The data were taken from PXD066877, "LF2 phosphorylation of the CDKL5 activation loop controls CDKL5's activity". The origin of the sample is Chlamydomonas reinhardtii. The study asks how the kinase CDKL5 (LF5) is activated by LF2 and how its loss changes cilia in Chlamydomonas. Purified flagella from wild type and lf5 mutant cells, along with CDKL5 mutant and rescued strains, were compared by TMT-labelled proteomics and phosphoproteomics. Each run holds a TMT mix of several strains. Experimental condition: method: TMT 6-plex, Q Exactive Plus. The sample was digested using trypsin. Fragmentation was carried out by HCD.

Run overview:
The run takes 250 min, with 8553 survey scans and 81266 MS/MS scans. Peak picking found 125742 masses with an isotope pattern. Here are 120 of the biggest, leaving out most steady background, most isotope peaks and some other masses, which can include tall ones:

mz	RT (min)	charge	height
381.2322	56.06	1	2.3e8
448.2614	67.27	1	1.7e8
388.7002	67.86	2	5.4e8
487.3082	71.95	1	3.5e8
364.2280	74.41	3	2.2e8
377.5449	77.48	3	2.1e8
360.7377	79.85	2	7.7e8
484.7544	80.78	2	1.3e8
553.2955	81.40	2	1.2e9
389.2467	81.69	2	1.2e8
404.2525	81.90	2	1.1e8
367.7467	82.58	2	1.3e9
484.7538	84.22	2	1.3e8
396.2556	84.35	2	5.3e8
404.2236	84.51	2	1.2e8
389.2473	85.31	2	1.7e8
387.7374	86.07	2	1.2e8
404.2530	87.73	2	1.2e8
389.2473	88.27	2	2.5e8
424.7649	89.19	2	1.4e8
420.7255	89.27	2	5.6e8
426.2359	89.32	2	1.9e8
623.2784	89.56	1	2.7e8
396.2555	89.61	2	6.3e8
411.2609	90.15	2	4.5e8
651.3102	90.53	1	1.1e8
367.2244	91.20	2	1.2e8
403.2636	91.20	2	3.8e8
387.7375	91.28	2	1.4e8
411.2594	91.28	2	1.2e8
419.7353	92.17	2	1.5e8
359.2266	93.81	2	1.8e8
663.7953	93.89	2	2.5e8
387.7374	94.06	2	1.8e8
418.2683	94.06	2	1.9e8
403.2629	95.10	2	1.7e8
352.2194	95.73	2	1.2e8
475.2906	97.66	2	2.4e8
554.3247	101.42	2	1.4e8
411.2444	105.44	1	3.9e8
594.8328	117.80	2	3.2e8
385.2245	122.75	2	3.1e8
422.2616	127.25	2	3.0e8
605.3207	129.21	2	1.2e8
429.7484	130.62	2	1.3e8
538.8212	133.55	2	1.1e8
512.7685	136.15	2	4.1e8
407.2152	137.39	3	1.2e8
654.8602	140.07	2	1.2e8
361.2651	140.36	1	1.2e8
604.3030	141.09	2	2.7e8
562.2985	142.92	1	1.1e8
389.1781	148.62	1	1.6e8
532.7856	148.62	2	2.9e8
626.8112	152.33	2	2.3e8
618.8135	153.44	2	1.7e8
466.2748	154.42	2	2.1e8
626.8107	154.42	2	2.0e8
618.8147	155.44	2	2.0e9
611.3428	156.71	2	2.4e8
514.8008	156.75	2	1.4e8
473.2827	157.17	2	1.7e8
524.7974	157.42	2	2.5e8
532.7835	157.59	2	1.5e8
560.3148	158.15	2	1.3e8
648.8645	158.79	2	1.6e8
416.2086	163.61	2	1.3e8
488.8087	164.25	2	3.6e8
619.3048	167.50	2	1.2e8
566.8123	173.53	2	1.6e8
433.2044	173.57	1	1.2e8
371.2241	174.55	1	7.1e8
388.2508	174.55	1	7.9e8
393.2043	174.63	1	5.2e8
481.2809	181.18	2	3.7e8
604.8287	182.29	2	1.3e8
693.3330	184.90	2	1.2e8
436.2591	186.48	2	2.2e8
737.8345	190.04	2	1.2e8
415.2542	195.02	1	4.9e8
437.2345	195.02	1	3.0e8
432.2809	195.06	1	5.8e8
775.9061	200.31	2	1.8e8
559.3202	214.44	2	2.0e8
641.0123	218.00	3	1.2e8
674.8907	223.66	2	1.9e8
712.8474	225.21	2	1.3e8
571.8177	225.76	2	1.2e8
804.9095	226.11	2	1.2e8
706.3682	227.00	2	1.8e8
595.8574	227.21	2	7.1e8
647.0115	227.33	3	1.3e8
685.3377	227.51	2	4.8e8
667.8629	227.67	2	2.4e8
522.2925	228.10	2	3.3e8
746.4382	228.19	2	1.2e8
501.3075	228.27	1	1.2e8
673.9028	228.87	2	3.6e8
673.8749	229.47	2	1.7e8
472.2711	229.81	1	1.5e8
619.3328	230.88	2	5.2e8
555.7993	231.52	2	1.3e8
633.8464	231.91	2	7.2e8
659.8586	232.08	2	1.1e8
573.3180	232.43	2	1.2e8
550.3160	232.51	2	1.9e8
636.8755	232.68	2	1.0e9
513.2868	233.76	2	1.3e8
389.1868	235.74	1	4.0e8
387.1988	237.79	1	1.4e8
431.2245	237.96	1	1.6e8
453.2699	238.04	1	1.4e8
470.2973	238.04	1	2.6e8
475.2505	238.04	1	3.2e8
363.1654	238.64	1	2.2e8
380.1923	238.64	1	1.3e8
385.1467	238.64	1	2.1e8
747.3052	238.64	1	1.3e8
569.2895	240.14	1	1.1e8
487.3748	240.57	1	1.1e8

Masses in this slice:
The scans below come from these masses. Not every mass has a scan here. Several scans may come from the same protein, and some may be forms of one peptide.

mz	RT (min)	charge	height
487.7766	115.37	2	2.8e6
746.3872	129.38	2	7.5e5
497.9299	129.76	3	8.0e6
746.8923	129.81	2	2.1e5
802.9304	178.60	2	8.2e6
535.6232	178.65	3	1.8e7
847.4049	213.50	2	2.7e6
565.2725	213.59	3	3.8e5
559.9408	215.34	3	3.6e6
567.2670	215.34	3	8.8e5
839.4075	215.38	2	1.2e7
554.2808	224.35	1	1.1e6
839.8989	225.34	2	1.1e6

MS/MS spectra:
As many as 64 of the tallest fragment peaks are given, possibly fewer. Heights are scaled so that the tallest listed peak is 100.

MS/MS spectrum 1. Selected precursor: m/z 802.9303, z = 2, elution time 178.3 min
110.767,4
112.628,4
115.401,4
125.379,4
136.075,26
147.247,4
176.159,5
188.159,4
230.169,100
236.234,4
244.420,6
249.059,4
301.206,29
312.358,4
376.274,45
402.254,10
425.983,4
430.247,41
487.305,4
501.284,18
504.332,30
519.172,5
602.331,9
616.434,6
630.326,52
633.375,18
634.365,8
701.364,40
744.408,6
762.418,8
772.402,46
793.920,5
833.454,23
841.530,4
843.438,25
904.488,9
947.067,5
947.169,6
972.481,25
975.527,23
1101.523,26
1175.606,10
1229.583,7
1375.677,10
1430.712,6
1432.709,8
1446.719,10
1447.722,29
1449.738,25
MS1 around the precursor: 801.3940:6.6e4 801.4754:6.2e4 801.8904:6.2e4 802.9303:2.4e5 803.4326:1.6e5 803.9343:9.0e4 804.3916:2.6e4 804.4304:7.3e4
Assigned peaks:
376.27  y1 +K(tmt)
504.33  y2 +Q
633.38  y3 +E
762.42  y4 +E
833.45  y5 +A
904.49  y6 +A
975.53  y7 +A
1175.61  y9 +AE
301.21  b1 +(tmt)-A
430.25  b2 +E
501.28  b3 +A
630.33  b4 +E
701.36  b5 +A
772.40  b6 +A
843.44  b7 +A
972.48  b8 +E
1101.52  b9 +E
1229.58  b10 +Q
487.31  y2-NH3
744.41  y4-H2O
402.25  a2
602.33  a4
793.92  p-H2O++
230.17  intact tag
Suggested sequence: (tmt)-AEAEAAAEEQK(tmt), probability 99%

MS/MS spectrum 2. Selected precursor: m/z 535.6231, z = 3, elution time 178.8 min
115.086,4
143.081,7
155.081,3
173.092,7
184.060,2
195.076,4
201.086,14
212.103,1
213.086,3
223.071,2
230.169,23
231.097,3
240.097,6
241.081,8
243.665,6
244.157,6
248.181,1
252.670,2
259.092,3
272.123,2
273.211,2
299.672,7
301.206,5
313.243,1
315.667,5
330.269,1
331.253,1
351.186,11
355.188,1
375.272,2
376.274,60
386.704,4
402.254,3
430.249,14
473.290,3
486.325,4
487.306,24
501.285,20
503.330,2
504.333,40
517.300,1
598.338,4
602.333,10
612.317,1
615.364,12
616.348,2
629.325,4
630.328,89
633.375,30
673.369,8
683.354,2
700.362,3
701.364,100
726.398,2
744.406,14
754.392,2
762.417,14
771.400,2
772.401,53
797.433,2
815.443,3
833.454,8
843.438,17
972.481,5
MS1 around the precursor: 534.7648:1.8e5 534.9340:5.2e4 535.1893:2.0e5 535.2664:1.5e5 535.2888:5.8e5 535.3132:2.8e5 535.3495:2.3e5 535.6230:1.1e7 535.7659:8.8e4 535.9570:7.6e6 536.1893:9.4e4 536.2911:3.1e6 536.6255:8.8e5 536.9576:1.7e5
The same neutral mass as scan 1, in a different charge state. Shared peaks include scan 1's b6, b7, b8, y1, y2, y3, y4 and y5.
Assigned peaks:
376.27  y1 +K(tmt)
504.33  y2 +Q
252.67  y2++
633.38  y3 +E
762.42  y4 +E
833.45  y5 +A
301.21  b1 +(tmt)-A
430.25  b2 +E
501.29  b3 +A
630.33  b4 +E
701.36  b5 +A
772.40  b6 +A
843.44  b7 +A
972.48  b8 +E
486.33  y2-H2O
487.31  y2-NH3
244.16  y2-NH3++
615.36  y3-H2O
616.35  y3-NH3
744.41  y4-H2O
815.44  y5-H2O
612.32  b4-H2O
683.35  b5-H2O
754.39  b6-H2O
273.21  a1
402.25  a2
473.29  a3
602.33  a4
673.37  a5
115.09  AA-CO internal
143.08  AA internal
173.09  EA-CO internal
201.09  EA internal
231.10  EE-CO internal
241.08  EE-H2O internal
259.09  EE internal
272.12  AEA internal
230.17  intact tag
Suggested sequence: (tmt)-AEAEAAAEEQK(tmt), probability 99%

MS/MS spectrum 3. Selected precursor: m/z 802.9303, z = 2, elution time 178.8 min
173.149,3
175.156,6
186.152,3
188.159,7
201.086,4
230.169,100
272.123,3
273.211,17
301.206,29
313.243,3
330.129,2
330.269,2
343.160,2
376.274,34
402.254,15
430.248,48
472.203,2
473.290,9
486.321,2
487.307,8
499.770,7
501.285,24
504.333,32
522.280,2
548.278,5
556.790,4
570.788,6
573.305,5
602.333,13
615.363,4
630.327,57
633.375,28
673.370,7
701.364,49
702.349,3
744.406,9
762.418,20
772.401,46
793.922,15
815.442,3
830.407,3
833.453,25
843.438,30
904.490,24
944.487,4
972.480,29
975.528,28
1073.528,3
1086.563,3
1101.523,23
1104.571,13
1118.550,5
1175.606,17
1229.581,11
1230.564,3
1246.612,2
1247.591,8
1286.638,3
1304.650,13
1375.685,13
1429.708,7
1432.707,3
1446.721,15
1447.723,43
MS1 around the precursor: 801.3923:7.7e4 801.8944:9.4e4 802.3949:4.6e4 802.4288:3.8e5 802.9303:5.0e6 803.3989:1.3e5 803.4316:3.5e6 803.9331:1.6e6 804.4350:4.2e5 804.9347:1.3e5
The same precursor as scan 1. Recurring here: that scan's y1, y2, y3, y4, y5, y6, y7 and y9.
Assigned peaks:
376.27  y1 +K(tmt)
504.33  y2 +Q
633.38  y3 +E
762.42  y4 +E
833.45  y5 +A
904.49  y6 +A
975.53  y7 +A
1104.57  y8 +E
1175.61  y9 +A
1304.65  y10 +E
301.21  b1 +(tmt)-A
430.25  b2 +E
501.29  b3 +A
630.33  b4 +E
701.36  b5 +A
772.40  b6 +A
843.44  b7 +A
972.48  b8 +E
1101.52  b9 +E
1229.58  b10 +Q
486.32  y2-H2O
487.31  y2-NH3
615.36  y3-H2O
744.41  y4-H2O
815.44  y5-H2O
1086.56  y8-H2O
1286.64  y10-H2O
273.21  a1
402.25  a2
473.29  a3
602.33  a4
673.37  a5
944.49  a8
1073.53  a9
793.92  p-H2O++
201.09  EA internal
272.12  AEA internal
330.13  EAE internal
343.16  AEAA internal
230.17  intact tag
Suggested sequence: (tmt)-AEAEAAAEEQK(tmt), probability 99%

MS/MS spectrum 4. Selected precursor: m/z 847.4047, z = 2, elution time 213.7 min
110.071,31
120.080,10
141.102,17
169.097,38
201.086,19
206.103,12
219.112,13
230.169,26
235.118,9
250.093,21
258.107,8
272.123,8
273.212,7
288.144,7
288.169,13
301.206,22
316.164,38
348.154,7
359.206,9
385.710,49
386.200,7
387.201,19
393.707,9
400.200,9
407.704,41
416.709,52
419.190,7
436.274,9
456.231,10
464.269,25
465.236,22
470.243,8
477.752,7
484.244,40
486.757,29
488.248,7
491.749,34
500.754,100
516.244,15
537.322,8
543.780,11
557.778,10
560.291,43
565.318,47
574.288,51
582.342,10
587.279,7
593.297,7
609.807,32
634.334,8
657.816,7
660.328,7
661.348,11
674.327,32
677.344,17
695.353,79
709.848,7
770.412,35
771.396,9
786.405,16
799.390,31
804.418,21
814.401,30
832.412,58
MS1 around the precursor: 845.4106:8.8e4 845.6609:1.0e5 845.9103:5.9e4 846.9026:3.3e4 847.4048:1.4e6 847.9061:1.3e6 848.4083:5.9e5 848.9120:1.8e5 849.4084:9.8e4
Assigned peaks: none made
Suggested sequence: not identified

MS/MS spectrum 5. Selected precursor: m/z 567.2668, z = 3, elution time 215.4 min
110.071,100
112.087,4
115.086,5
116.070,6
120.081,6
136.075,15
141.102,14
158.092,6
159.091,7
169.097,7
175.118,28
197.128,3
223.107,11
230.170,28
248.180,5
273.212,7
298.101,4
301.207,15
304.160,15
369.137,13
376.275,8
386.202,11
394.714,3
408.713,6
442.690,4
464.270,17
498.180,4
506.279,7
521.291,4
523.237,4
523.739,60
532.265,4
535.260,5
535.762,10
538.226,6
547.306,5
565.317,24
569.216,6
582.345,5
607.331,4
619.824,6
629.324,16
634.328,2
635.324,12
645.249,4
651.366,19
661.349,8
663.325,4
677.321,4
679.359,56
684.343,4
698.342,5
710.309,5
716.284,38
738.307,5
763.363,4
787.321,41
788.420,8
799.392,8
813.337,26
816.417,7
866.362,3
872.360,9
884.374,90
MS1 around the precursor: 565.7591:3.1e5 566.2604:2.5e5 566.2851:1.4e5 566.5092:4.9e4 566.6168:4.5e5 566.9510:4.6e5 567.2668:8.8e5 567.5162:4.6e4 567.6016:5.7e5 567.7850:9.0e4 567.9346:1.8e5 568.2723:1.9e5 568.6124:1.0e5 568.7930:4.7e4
Assigned peaks:
298.10  y3 +E(na)GA
369.14  y4 +A
498.18  y5 +E
569.22  y6 +A
716.28  y7 +F
787.32  y8 +A
884.37  y9 +P
301.21  b1 +(tmt)-A
464.27  b2 +Y
565.32  b3 +T
679.36  b4 +N
816.42  b5 +H
408.71  b5++
866.36  y9-H2O
547.31  b3-H2O
661.35  b4-H2O
799.39  b5-NH3
273.21  a1
651.37  a4
788.42  a5
141.10  PA-CO internal
169.10  PA internal
110.07  imm. H
120.08  imm. F
136.08  imm. Y
230.17  intact tag
Suggested sequence: (tmt)-AYTNHPAFAEAEGA with a sodium ion in place of a proton (+21.982 Da) (unlocalised), probability 90%

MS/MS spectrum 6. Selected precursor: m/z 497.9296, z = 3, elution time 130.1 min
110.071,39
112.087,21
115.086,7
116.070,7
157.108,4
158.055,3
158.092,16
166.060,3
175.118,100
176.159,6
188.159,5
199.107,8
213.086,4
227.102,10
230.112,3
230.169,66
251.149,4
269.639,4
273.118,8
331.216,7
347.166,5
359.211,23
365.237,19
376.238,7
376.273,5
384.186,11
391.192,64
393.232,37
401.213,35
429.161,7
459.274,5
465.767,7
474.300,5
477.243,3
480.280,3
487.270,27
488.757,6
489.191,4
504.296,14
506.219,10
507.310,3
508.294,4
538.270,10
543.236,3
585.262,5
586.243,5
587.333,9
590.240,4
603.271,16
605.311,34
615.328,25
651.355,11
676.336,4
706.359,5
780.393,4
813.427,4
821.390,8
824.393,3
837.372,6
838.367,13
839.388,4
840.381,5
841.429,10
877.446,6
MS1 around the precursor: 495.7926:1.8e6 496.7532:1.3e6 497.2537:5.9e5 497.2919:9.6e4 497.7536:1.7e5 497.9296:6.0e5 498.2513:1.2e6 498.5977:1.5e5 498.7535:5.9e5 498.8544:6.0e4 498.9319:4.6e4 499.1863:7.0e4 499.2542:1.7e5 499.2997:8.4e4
Assigned peaks:
175.12  y1 +R
401.21  y3 +PE
538.27  y4 +H
269.64  y4++
651.36  y5 +L
780.39  y6 +E
877.45  y7 +P
359.21  b1 +(tmt)-E
487.27  b2 +Q
615.33  b3 +Q
841.43  b5 +PE
157.11  y1-H2O
158.09  y1-NH3
384.19  y3-NH3
824.39  b5-NH3
331.22  a1
459.27  a2
587.33  a3
813.43  a5
199.11  PE-CO internal
227.10  PE internal
251.15  LH internal
477.24  PELH internal
110.07  imm. H
112.09  imm. R-NH3
230.17  intact tag
Suggested sequence: (tmt)-EQQPELHPER, probability 99%

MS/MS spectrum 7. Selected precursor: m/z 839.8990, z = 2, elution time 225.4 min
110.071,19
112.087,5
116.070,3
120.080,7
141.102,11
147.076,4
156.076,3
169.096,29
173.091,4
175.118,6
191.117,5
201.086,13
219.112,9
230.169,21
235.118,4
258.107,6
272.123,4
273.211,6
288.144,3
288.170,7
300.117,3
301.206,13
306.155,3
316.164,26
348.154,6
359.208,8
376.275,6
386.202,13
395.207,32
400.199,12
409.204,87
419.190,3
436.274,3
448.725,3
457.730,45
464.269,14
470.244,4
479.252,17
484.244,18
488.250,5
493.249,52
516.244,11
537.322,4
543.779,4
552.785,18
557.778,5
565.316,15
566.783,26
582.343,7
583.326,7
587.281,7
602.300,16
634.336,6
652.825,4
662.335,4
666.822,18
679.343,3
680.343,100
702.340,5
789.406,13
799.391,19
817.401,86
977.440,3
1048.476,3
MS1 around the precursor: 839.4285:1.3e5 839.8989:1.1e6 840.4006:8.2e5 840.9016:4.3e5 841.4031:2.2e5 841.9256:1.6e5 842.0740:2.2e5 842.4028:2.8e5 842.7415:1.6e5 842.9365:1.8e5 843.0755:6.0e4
Compared with scan 5, this peptide measures about 21.00 Da lighter. Recurring here: that scan's b1, b2 and b3.
Assigned peaks:
147.08  y2 +GA
301.21  b1 +(tmt)-A
464.27  b2 +Y
565.32  b3 +T
680.34  b4 +N(deam)
817.40  b5 +H
493.25  b7++ +PA
566.78  b8++ +F
602.30  b9++ +A
666.82  b10++ +E
702.34  b11++ +A
258.11  y3-H2O
662.34  b4-H2O
799.39  b5-H2O
484.24  b7-H2O++
557.78  b8-H2O++
273.21  a1
436.27  a2
537.32  a3
789.41  a5
141.10  PA-CO internal
169.10  PA internal
173.09  AE-CO internal
191.12  AF-CO internal
201.09  AE internal
219.11  AF internal
235.12  HP internal
272.12  AEA internal
306.16  HPA internal
316.16  PAF internal
348.15  FAE internal
419.19  AFAE internal
516.24  PAFAE internal
587.28  PAFAEA internal
110.07  imm. H
120.08  imm. F
230.17  intact tag
Suggested sequence: (tmt)-AYTN(deam)HPAFAEAEGA, probability 99%

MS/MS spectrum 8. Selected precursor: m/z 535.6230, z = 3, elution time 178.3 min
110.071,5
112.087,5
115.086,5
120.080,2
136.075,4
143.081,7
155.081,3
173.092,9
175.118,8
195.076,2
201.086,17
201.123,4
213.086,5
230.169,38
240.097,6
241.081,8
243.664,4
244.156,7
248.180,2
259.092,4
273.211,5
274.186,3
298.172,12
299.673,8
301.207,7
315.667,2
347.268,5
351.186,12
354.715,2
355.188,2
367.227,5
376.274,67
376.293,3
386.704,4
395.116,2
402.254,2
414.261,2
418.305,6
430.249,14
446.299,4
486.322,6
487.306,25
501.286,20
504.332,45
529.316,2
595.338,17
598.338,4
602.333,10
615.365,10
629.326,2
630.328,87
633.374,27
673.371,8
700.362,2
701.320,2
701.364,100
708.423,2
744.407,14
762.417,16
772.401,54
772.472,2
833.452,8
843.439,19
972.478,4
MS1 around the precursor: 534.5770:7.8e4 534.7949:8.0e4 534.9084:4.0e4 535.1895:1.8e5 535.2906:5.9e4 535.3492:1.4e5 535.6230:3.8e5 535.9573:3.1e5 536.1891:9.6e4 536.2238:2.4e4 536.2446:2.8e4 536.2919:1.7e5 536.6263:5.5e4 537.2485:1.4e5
The same precursor as scan 2. Recurring here: scan 2's b6, b7, b8, y1, y2, y3, y4 and y5.
Assigned peaks:
376.27  y1 +K(tmt)
504.33  y2 +Q
633.37  y3 +E
762.42  y4 +E
833.45  y5 +A
301.21  b1 +(tmt)-A
430.25  b2 +E
501.29  b3 +A
630.33  b4 +E
701.36  b5 +A
772.40  b6 +A
843.44  b7 +A
972.48  b8 +E
486.32  y2-H2O
487.31  y2-NH3
244.16  y2-NH3++
615.37  y3-H2O
744.41  y4-H2O
273.21  a1
402.25  a2
602.33  a4
673.37  a5
115.09  AA-CO internal
143.08  AA internal
173.09  EA-CO internal
201.09  EA internal
241.08  EE-H2O internal
259.09  EE internal
230.17  intact tag
Suggested sequence: (tmt)-AEAEAAAEEQK(tmt), probability 99%

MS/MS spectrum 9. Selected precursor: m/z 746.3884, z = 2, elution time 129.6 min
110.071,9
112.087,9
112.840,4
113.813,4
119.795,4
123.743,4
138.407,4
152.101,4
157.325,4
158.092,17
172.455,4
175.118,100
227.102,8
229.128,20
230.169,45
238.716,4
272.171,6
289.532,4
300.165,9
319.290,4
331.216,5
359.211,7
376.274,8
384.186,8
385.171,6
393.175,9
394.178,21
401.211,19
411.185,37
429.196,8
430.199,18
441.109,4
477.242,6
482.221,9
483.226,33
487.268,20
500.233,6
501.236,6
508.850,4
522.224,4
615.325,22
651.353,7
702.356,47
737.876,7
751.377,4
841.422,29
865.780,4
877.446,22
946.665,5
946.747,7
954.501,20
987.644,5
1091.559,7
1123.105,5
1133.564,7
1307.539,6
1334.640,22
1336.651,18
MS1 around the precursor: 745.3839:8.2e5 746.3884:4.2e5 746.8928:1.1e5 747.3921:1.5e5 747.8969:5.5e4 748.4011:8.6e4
The same neutral mass as scan 6, at another charge. Shared peaks include that scan's b1, b2, b3, b5, y1, y3, y5 and y7.
Assigned peaks:
175.12  y1 +R
401.21  y3 +PE
651.35  y5 +LH
877.45  y7 +PE
1133.56  y9 +QQ
359.21  b1 +(tmt)-E
487.27  b2 +Q
615.33  b3 +Q
841.42  b5 +PE
954.50  b6 +L
1091.56  b7 +H
158.09  y1-NH3
384.19  y3-NH3
331.22  a1
737.88  p-NH3++
227.10  PE internal
477.24  PELH internal
110.07  imm. H
112.09  imm. R-NH3
230.17  intact tag
Suggested sequence: (tmt)-EQQPELHPER, probability 98%

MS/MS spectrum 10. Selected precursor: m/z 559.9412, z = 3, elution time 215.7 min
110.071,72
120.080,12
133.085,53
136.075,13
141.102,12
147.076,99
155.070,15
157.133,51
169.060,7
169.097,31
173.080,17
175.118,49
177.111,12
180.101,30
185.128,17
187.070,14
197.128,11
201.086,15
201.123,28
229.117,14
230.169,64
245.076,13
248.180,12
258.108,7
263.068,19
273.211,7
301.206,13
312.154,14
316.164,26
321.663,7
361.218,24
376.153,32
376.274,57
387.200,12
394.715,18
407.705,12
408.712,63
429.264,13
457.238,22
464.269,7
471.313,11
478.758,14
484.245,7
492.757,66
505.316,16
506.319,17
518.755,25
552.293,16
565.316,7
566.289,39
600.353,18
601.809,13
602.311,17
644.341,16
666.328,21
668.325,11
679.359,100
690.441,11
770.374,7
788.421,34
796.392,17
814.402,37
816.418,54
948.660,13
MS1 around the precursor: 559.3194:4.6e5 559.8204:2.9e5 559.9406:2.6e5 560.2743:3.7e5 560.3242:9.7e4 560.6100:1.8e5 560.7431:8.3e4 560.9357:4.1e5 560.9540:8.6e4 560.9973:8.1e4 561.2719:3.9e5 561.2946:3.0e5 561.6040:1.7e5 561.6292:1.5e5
Compared with scan 7, this peptide measures about 0.98 Da lighter. The peaks in common include that scan's b1, b2, b3 and y2. Shifted by that mass, divided by the ion's charge: scan 7's b4 to 679.36, b5 to 816.42, b7++ to 492.76, b8++ to 566.29, b9++ to 601.81.
Assigned peaks:
147.08  y2 +GA
301.21  b1 +(tmt)-A
464.27  b2 +Y
565.32  b3 +T
679.36  b4 +N
816.42  b5 +H
408.71  b5++
457.24  b6++ +P
492.76  b7++ +A
566.29  b8++ +F
601.81  b9++ +A
666.33  b10++ +E
258.11  y3-H2O
484.25  b7-NH3++
273.21  a1
788.42  a5
316.16  PAF internal
387.20  PAFA internal
110.07  imm. H
120.08  imm. F
136.08  imm. Y
230.17  intact tag
602.31  b9++ iso1
Suggested sequence: (tmt)-AYTNHPAFAEAEGA, probability 99%

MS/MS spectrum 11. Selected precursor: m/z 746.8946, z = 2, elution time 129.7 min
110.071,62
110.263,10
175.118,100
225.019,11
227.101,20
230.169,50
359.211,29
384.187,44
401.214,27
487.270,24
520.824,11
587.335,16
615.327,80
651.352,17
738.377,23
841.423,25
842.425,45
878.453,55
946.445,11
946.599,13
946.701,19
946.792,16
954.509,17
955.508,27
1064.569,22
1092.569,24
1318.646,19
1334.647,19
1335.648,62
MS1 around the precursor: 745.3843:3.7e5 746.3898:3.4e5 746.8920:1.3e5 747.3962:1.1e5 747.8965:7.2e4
Assigned peaks:
175.12  y1 +R
401.21  y3 +PE
651.35  y5 +LH
359.21  b1 +(tmt)-E
487.27  b2 +Q
615.33  b3 +Q
841.42  b5 +PE
954.51  b6 +L
384.19  y3-NH3
587.34  a3
227.10  PE internal
110.07  imm. H
230.17  intact tag
842.43  b5 iso1
955.51  b6 iso1
Suggested sequence: (tmt)-EQQPELHPER with an M+1 precursor, probability 99%

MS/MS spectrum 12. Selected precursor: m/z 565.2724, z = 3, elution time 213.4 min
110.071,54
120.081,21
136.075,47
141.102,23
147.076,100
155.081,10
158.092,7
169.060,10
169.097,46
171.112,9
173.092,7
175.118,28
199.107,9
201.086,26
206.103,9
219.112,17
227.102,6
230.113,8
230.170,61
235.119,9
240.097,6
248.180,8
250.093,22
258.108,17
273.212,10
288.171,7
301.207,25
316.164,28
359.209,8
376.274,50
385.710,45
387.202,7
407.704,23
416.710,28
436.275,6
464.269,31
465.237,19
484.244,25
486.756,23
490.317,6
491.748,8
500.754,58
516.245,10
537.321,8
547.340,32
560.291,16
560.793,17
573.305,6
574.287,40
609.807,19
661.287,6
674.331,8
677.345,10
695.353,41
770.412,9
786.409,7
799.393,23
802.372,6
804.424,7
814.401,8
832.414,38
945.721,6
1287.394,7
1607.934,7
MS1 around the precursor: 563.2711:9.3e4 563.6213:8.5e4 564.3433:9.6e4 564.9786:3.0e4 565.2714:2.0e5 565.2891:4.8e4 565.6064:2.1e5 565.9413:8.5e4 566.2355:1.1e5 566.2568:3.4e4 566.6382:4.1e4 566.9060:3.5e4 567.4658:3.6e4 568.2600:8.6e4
Assigned peaks: none made
Suggested sequence: no confident match

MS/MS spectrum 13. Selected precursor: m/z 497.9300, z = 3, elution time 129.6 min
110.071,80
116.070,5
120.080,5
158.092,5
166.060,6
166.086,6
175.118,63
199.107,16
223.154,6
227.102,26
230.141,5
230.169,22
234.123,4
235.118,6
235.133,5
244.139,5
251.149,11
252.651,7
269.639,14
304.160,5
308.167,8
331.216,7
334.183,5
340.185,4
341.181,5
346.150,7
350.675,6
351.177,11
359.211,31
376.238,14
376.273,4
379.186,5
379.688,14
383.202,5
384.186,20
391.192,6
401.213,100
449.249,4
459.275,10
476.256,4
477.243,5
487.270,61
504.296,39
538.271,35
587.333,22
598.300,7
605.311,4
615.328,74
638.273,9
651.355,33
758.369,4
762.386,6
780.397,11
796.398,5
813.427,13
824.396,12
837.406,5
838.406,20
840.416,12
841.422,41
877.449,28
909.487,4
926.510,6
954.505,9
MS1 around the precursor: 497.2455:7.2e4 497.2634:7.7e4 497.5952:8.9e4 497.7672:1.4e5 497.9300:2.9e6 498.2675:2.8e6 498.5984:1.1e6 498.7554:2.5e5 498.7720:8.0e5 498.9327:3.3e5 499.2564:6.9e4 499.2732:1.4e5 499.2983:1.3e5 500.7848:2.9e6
Same precursor as scan 6. Shared peaks include that scan's b5, y1, y3, y4, y4++, y5, y6 and y7.
Assigned peaks:
175.12  y1 +R
304.16  y2 +E
401.21  y3 +P
538.27  y4 +H
269.64  y4++
651.36  y5 +L
780.40  y6 +E
877.45  y7 +P
359.21  b1 +(tmt)-E
487.27  b2 +Q
615.33  b3 +Q
841.42  b5 +PE
954.51  b6 +L
158.09  y1-NH3
383.20  y3-H2O
384.19  y3-NH3
762.39  y6-H2O
598.30  b3-NH3
824.40  b5-NH3
331.22  a1
459.28  a2
587.33  a3
813.43  a5
926.51  a6
199.11  PE-CO internal
223.15  LH-CO internal
227.10  PE internal
235.12  HP internal
251.15  LH internal
340.19  PEL internal
477.24  PELH internal
110.07  imm. H
230.17  intact tag
Suggested sequence: (tmt)-EQQPELHPER, probability 99%

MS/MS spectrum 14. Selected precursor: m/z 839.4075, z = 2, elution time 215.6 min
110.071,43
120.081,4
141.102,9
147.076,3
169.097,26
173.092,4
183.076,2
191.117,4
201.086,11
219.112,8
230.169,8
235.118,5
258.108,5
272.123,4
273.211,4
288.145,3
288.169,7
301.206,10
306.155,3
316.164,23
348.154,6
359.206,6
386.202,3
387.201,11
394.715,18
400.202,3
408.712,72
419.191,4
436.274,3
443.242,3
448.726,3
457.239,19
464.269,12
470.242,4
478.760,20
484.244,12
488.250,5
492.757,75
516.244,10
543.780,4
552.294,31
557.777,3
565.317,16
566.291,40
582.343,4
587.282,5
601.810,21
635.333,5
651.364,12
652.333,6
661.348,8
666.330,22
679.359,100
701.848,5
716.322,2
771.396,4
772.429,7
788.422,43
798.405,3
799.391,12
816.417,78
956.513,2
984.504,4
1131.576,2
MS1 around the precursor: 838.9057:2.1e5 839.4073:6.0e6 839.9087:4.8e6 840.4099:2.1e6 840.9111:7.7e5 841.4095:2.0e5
Same neutral mass as scan 10, at another charge and at about the same time. Shared peaks include that scan's b3, b4, b5, b7++, b8++, b9++, b10++ and y2.
Assigned peaks:
147.08  y2 +GA
301.21  b1 +(tmt)-A
464.27  b2 +Y
565.32  b3 +T
679.36  b4 +N
816.42  b5 +H
984.50  b7 +PA
492.76  b7++
1131.58  b8 +F
566.29  b8++
601.81  b9++ +A
666.33  b10++ +E
701.85  b11++ +A
258.11  y3-H2O
661.35  b4-H2O
798.41  b5-H2O
799.39  b5-NH3
484.24  b7-NH3++
557.78  b8-NH3++
273.21  a1
436.27  a2
651.36  a4
788.42  a5
956.51  a7
141.10  PA-CO internal
169.10  PA internal
173.09  AE-CO internal
183.08  AE-H2O internal
191.12  AF-CO internal
201.09  AE internal
219.11  AF internal
235.12  HP internal
272.12  AEA internal
306.16  HPA internal
316.16  PAF internal
348.15  FAE internal
387.20  PAFA internal
419.19  AFAE internal
516.24  PAFAE internal
587.28  PAFAEA internal
110.07  imm. H
120.08  imm. F
230.17  intact tag
Suggested sequence: (tmt)-AYTNHPAFAEAEGA, probability 99%

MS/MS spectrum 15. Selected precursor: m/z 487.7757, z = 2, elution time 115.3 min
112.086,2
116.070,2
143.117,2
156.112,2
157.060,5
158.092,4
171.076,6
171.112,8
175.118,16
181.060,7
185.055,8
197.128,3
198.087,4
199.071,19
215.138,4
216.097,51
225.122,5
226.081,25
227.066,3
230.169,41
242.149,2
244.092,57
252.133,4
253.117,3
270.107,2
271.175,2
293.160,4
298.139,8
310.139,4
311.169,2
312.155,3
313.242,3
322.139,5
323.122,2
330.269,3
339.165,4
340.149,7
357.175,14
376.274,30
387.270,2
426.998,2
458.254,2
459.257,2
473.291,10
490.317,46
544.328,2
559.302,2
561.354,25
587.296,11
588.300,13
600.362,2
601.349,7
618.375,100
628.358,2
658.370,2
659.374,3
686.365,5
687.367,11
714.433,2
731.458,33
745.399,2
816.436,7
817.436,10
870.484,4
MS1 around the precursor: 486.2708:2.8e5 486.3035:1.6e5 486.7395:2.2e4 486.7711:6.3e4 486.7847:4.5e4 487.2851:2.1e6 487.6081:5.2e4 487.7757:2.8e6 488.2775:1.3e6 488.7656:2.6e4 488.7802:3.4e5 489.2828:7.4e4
Assigned peaks:
376.27  y1 +K(tmt)
490.32  y2 +N
561.35  y3 +A
618.38  y4 +G
731.46  y5 +L
244.09  b2 +NE
357.18  b3 +L
473.29  y2-NH3
544.33  y3-NH3
600.36  y4-H2O
601.35  y4-NH3
714.43  y5-NH3
226.08  b2-H2O
227.07  b2-NH3
339.17  b3-H2O
340.15  b3-NH3
216.10  a2
143.12  LG-CO internal
171.11  LG internal
242.15  LGA internal
230.17  intact tag
Suggested sequence: NELGANK(tmt), probability 99%

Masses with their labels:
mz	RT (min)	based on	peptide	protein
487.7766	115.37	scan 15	NELGANK(tmt)	Uncharacterized protein (A8JB52)
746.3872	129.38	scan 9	(tmt)-EQQPELHPER	Uncharacterized protein (A8JB52)
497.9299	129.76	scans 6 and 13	(tmt)-EQQPELHPER	Uncharacterized protein (A8JB52)
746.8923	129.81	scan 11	(tmt)-EQQPELHPER with an M+1 precursor	Uncharacterized protein (A8JB52)
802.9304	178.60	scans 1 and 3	(tmt)-AEAEAAAEEQK(tmt)	RSP3
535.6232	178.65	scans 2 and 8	(tmt)-AEAEAAAEEQK(tmt)	RSP3
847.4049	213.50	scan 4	unassigned	-
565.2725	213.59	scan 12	unassigned	-
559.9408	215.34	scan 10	(tmt)-AYTNHPAFAEAEGA	RSP3
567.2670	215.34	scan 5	(tmt)-AYTNHPAFAEAEGA plus a sodium ion in place of a proton (+21.982 Da), site not determined	RSP3
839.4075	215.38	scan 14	(tmt)-AYTNHPAFAEAEGA	RSP3
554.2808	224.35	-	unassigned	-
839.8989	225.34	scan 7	(tmt)-AYTN(deam)HPAFAEAEGA	RSP3

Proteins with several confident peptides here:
- Scans 1, 2, 3, 5, 7, 8, 10 and 14: 2 peptides of Flagellar radial spoke protein 3 (RSP3, P12759). These scans cover residues 404-414 and 503-516 of its 516 residues.
- Scans 6, 9, 11, 13 and 15: 2 peptides of Uncharacterized protein (CHLRE_16g669900v5, A8JB52). These scans cover residues 23-29 and 107-116 of its 178 residues.